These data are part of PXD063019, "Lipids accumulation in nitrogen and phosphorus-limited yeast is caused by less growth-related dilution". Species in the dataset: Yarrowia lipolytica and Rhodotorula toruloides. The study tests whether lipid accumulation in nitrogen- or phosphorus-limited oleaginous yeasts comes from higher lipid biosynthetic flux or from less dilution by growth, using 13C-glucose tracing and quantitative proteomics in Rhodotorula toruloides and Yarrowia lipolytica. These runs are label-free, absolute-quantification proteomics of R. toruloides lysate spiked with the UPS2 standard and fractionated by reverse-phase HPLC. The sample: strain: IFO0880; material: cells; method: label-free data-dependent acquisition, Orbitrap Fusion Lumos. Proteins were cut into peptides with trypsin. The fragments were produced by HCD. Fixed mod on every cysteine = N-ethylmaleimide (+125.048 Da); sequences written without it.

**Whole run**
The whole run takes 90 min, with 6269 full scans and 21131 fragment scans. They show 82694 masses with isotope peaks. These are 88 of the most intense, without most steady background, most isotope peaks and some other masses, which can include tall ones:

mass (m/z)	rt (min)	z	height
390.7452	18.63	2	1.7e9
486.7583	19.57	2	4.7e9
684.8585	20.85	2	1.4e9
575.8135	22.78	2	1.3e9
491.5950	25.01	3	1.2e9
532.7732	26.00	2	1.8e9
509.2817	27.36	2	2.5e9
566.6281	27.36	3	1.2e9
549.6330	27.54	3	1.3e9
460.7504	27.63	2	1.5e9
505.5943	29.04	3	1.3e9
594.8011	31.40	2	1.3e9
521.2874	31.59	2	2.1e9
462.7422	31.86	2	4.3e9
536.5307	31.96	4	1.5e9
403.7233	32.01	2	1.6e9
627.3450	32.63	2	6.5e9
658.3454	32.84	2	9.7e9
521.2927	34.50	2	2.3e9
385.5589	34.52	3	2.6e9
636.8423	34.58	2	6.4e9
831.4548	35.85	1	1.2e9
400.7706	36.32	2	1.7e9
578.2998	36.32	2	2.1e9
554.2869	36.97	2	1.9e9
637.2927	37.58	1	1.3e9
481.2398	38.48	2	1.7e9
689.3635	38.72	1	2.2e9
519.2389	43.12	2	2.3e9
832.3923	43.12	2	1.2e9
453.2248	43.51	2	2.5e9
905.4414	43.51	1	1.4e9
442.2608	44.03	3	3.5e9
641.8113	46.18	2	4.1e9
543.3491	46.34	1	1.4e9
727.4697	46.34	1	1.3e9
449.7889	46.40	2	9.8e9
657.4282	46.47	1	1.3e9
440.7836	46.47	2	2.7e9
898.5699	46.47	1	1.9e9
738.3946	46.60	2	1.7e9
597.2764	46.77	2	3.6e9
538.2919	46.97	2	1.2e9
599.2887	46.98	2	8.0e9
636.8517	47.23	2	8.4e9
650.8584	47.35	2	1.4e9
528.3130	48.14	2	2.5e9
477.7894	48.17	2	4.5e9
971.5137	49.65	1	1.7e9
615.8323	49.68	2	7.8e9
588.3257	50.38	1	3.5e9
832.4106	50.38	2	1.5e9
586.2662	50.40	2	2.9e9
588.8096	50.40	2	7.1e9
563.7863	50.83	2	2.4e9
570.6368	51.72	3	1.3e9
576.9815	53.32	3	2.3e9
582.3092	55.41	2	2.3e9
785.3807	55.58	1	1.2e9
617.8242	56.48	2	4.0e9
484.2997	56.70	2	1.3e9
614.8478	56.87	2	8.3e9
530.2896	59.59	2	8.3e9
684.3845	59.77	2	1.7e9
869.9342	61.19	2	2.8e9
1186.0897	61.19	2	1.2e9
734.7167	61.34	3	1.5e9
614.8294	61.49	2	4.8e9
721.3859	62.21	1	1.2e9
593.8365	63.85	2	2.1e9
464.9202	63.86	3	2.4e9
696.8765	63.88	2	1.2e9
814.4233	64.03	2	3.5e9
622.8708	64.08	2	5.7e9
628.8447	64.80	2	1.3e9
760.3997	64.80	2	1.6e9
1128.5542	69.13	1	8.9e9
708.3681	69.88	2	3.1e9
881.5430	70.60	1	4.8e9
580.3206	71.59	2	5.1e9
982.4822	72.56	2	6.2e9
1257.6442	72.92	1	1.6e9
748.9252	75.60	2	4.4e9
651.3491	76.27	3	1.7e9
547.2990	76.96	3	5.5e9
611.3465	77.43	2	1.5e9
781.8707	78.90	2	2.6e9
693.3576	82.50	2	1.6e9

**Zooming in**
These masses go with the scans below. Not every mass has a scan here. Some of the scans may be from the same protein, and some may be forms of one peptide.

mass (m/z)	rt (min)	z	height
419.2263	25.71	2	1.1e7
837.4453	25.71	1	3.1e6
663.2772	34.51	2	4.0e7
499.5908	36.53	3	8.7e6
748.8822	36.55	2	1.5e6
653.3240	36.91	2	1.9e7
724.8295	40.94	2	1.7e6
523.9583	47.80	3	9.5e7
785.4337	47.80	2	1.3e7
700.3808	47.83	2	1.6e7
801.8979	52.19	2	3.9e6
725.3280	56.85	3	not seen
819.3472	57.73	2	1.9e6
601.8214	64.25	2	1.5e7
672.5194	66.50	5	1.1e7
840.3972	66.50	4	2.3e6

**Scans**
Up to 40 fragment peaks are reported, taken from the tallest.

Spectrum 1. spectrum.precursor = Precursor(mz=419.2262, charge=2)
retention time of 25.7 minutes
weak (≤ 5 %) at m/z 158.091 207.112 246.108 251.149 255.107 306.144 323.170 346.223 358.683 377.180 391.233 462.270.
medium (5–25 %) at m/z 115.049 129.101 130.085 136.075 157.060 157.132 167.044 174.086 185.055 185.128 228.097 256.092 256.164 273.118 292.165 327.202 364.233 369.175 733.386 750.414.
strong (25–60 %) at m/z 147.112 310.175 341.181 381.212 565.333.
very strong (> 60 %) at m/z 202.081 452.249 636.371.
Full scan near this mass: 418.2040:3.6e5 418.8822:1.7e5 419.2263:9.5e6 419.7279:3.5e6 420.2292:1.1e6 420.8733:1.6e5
Candidate: SNALAAYK 99%
Matched peaks: y1-H2O 129.10, y1-NH3 130.09, imm(Y) 136.08, y1 147.11, internal-AL-CO 157.13, a2 174.09, b2-NH3 185.06, internal-AL 185.13, b2 202.08, b3-H2O 255.11, b3-NH3 256.09, internal-ALA 256.16, b3 273.12, y2-H2O 292.17, internal-AAY 306.14, y2 310.18, internal-ALAA 327.20, b4-NH3 369.18, y3 381.21, y4 452.25, y5 565.33, y6 636.37, y7-NH3 733.39, y7 750.41

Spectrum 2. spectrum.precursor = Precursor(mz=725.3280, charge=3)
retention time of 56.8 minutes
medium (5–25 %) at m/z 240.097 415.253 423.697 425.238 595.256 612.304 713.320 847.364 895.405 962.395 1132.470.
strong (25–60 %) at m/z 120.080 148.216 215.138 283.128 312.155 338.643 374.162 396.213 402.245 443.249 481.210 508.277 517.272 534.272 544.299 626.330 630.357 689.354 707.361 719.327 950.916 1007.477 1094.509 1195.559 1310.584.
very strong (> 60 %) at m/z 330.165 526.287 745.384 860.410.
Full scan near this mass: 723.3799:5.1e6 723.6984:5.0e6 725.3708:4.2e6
Candidate: QQQN[Deamidated]GHAVDTSFDDLDLNR 90%
Matched peaks: imm(F) 120.08, b2-NH3 240.10, b6-H2O^2+ 338.64, b7-H2O^2+ 374.16, y3 402.25, b8-H2O^2+ 423.70, b9-H2O^2+ 481.21, y4 517.27, y5 630.36, precursor-H2O^3+ 719.33, y6 745.38, b8-NH3 847.36, y7 860.41, y16^2+ 895.41, y17-NH3^2+ 950.92, b9-NH3 962.40, y8 1007.48, y9 1094.51, y10 1195.56, y11 1310.58

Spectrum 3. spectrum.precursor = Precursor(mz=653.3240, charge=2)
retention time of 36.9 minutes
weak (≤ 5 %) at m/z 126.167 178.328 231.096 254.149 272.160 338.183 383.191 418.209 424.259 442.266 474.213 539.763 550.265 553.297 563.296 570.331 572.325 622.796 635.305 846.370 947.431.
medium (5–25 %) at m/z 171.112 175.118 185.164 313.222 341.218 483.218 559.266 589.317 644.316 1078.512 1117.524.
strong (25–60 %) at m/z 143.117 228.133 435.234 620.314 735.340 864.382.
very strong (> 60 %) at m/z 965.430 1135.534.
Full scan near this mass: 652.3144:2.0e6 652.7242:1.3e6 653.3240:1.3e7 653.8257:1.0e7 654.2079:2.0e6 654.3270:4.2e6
Candidate: AVGLTEDGQPYR 99%
Matched peaks: a2 143.12, b2 171.11, y1 175.12, b3 228.13, internal-TE 231.10, internal-GLT-H2O 254.15, internal-GLT 272.16, a4 313.22, y2 338.18, b4 341.22, y3-NH3 418.21, y3 435.23, b5 442.27, y8-H2O^2+ 474.21, y8^2+ 483.22, y9^2+ 539.76, b6-H2O 553.30, y10-H2O^2+ 559.27, y4 563.30, y5 620.31, precursor-H2O^2+ 644.32, y6 735.34, y7-H2O 846.37, y7 864.38, y8 965.43, y9 1078.51, y10-H2O 1117.52, y10 1135.53

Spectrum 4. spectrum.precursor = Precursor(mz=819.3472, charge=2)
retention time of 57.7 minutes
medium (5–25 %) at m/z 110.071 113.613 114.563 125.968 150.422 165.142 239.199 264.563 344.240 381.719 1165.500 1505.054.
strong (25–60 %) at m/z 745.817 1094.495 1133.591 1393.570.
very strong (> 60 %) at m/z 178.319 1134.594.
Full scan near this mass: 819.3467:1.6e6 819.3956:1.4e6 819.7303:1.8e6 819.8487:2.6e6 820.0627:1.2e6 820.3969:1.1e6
Candidate: FPCATGEGGSSDAWK 90%
Matched peaks: y14^2+ 745.82, y11 1094.50, y12 1165.50, y13 1393.57

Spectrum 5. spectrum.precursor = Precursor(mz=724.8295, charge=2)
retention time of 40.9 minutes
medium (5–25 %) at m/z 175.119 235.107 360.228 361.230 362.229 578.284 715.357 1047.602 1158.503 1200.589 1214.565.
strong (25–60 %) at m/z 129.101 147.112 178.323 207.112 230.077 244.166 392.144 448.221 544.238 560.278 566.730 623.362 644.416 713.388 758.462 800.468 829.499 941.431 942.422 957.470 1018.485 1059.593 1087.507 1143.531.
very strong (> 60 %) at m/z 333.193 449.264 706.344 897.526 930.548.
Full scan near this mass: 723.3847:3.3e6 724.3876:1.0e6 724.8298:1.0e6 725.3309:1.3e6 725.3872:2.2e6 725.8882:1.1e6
Candidate: SFADADEGTDPVPK 90%
Matched peaks: y1 147.11, a2 207.11, b2 235.11, y2 244.17, y7 713.39, y9 957.47, y11 1143.53, y12 1214.57

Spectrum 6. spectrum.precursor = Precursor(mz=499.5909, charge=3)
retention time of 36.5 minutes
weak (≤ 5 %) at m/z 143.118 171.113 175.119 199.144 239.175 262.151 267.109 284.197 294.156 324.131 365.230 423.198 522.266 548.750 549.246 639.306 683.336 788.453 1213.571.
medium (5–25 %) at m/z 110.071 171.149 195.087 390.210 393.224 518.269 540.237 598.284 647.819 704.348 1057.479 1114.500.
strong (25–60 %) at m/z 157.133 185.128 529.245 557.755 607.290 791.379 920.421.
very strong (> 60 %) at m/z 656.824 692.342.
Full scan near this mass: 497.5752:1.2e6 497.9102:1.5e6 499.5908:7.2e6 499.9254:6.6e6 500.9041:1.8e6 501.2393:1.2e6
Candidate: LAVVGHESWQQSR 99%
Matched peaks: imm(H) 110.07, internal-AV-CO 143.12, a2 157.13, internal-AV 171.11, internal-VV-CO 171.15, y1 175.12, b2 185.13, internal-GH 195.09, internal-VV 199.14, y2 262.15, internal-HE 267.11, b3 284.20, internal-VGH 294.16, internal-GHE 324.13, y3 390.21, internal-VVGH 393.22, internal-VGHE 423.20, y4 518.27, y8^2+ 529.25, y9-H2O^2+ 548.75, y9-NH3^2+ 549.25, y9^2+ 557.76, y10-H2O^2+ 598.28, y10^2+ 607.29, y11-H2O^2+ 647.82, y11^2+ 656.82, y12-H2O^2+ 683.34, y12^2+ 692.34, y5 704.35, y6 791.38, y7 920.42, y8 1057.48, y9 1114.50, y10 1213.57

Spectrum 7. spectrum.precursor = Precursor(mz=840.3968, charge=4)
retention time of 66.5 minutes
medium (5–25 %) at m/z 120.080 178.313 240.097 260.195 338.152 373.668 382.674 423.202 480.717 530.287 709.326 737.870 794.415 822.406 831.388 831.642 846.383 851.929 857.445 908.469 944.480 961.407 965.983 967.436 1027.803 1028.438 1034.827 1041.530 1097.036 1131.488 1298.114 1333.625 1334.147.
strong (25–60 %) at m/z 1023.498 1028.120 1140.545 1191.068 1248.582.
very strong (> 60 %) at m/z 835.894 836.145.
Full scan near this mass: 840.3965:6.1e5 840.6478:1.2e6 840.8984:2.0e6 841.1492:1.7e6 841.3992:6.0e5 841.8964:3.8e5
Candidate: QQQNGHAVDTSFDDLDLNRYPSPTHFDIK 99%
Matched peaks: imm(F) 120.08, b2-NH3 240.10, y2 260.20, b6-H2O^2+ 338.15, b7-H2O^2+ 373.67, b7^2+ 382.67, b8-H2O^2+ 423.20, b9-H2O^2+ 480.72, y12^2+ 737.87, y13^2+ 794.42, precursor-H2O^4+ 835.89, precursor-NH3^4+ 836.15, b8-NH3 846.38, y14^2+ 851.93, y7 857.45, y15^2+ 908.47, y8 944.48, b9-NH3 961.41, y16^2+ 965.98, y17^2+ 1023.50, y27^3+ 1034.83, y9 1041.53, y18^2+ 1097.04, y19^2+ 1140.55, y20^2+ 1191.07, y21^2+ 1248.58, y22^2+ 1298.11, y23^2+ 1333.63

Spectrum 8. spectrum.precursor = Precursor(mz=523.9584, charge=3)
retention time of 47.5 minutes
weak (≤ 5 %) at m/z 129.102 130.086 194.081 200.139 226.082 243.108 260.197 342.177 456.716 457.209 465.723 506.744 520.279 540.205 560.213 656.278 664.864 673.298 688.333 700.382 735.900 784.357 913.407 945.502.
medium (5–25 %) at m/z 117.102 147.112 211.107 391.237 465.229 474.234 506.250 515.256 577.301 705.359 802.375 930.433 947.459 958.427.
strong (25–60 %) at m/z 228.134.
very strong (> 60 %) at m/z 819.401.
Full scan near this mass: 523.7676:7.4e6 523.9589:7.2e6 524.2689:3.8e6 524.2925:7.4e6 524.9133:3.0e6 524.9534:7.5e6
Candidate: VAASAPKPPQFSLEK 90%
Matched peaks: y1-H2O 129.10, y1-NH3 130.09, y1 147.11, y12^2+ 664.86, y13^2+ 700.38, y14^2+ 735.90, y8 945.50

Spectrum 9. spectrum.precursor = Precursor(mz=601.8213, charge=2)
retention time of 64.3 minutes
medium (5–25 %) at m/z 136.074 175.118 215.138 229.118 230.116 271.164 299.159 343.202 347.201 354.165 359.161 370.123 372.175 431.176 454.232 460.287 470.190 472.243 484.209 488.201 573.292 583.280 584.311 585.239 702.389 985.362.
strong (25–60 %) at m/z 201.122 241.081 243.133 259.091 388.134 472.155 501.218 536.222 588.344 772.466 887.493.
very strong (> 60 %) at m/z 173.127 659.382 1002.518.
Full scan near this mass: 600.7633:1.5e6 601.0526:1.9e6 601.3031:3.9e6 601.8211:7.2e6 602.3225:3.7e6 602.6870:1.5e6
Candidate: SLDDLAQLATR 99%
Matched peaks: a2 173.13, y1 175.12, b2 201.12, internal-LD 229.12, y3 347.20, b4 431.18, y4 460.29, y5 588.34, y6 659.38, y7 772.47, y8 887.49, y9 1002.52

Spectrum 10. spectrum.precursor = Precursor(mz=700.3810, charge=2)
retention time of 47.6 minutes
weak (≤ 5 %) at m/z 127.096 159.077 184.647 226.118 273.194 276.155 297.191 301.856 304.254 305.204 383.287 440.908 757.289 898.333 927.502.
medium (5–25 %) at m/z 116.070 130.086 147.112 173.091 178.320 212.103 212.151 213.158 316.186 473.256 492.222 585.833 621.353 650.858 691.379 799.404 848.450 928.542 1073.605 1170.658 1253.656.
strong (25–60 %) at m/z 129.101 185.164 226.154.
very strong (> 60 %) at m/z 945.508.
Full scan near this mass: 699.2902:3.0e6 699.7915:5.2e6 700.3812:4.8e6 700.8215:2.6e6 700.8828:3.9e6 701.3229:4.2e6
Candidate: ASAPKPPQFSLEK 99%
Matched peaks: y1-H2O 129.10, y1-NH3 130.09, y1 147.11, b2 159.08, b3-H2O 212.10, internal-PQ 226.12, internal-PK 226.15, y2 276.16, internal-APK 297.19, b7-H2O^2+ 316.19, y8^2+ 473.26, y10^2+ 585.83, y11^2+ 621.35, precursor-H2O^2+ 691.38, y7 848.45, y8-H2O 927.50, y8 945.51, y9 1073.61, y10 1170.66, b12 1253.66

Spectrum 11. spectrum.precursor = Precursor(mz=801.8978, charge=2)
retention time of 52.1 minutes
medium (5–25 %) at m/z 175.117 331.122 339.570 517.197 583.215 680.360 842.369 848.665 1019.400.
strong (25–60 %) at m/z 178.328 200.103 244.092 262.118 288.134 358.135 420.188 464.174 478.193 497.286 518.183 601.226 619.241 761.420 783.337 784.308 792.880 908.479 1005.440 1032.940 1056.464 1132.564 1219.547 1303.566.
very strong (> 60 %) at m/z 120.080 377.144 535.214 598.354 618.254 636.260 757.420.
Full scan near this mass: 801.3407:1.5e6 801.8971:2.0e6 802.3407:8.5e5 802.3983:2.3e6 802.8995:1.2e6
Candidate: DQNISHFYPPGSLK 90%
Matched peaks: imm(F) 120.08, b2 244.09, b3 358.14, y6 598.35, y12^2+ 680.36, y7 761.42, precursor-H2O^2+ 792.88, b7 842.37, y8 908.48, b8 1005.44, y10 1132.56

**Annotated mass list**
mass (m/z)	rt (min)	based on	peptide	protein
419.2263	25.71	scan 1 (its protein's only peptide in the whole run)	SNALAAYK	BY PROTMAP: gi|647400225|emb|CDR45511.1| RHTO0S11e01200g1_1 [Rhodosporidium toruloides] (A0A0K3CEV8) (rests on one peptide)
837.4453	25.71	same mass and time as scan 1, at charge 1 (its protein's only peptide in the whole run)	SNALAAYK	BY PROTMAP: gi|647400225|emb|CDR45511.1| RHTO0S11e01200g1_1 [Rhodosporidium toruloides] (A0A0K3CEV8) (rests on one peptide)
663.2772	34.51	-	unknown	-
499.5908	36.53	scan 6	LAVVGHESWQQSR	ER-Golgi trafficking TRAPP I complex 85 kDa subunit-domain containing protein (A0A2T0AG07)
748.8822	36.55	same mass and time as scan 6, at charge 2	LAVVGHESWQQSR	ER-Golgi trafficking TRAPP I complex 85 kDa subunit-domain containing protein (A0A2T0AG07)
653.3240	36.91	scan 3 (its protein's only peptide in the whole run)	AVGLTEDGQPYR	Proteophosphoglycan 5 (A0A0K3CT12) (rests on one peptide)
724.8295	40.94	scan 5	SFADADEGTDPVPK	ER-Golgi trafficking TRAPP I complex 85 kDa subunit-domain containing protein (A0A2T0AG07)
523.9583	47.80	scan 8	VAASAPKPPQFSLEK	histidinol-phosphate transaminase (A0A0K3CB42)
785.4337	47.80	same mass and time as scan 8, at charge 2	VAASAPKPPQFSLEK	histidinol-phosphate transaminase (A0A0K3CB42)
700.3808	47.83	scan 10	ASAPKPPQFSLEK	histidinol-phosphate transaminase (A0A0K3CB42)
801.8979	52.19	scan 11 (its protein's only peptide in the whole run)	DQNISHFYPPGSLK	von Willebrand factor, type A domain containing protein (A0A2S9ZZF7) (rests on one peptide)
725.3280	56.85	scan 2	QQQN[Deamidated]GHAVDTSFDDLDLNR	histidinol-phosphate transaminase (A0A0K3CB42)
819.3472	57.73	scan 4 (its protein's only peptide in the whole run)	FPCATGEGGSSDAWK	Beta-lactamase-like protein (A0A0K3CGX1) (rests on one peptide)
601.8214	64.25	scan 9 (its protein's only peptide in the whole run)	SLDDLAQLATR	BY PROTMAP: gi|342320602|gb|EGU12541.1| Proteophosphoglycan 5 [Rhodotorula glutinis ATCC 204091] (A0A0K3C6S8) (rests on one peptide)
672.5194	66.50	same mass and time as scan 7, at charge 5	QQQNGHAVDTSFDDLDLNRYPSPTHFDIK	histidinol-phosphate transaminase (A0A0K3CB42)
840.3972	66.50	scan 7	QQQNGHAVDTSFDDLDLNRYPSPTHFDIK	histidinol-phosphate transaminase (A0A0K3CB42)

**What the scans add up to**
- Scans 2, 7, 8 and 10: 4 peptides of histidinol-phosphate transaminase (FGENESH: predicted gene_3.420, A0A0K3CB42). These scans cover residues 2-16 and 58-86 of its 403 residues.
- Scans 5 and 6: 2 peptides of ER-Golgi trafficking TRAPP I complex 85 kDa subunit-domain containing protein (AAT19DRAFT_12343, A0A2T0AG07). These scans cover residues 169-182 and 414-426 of its 1515 residues.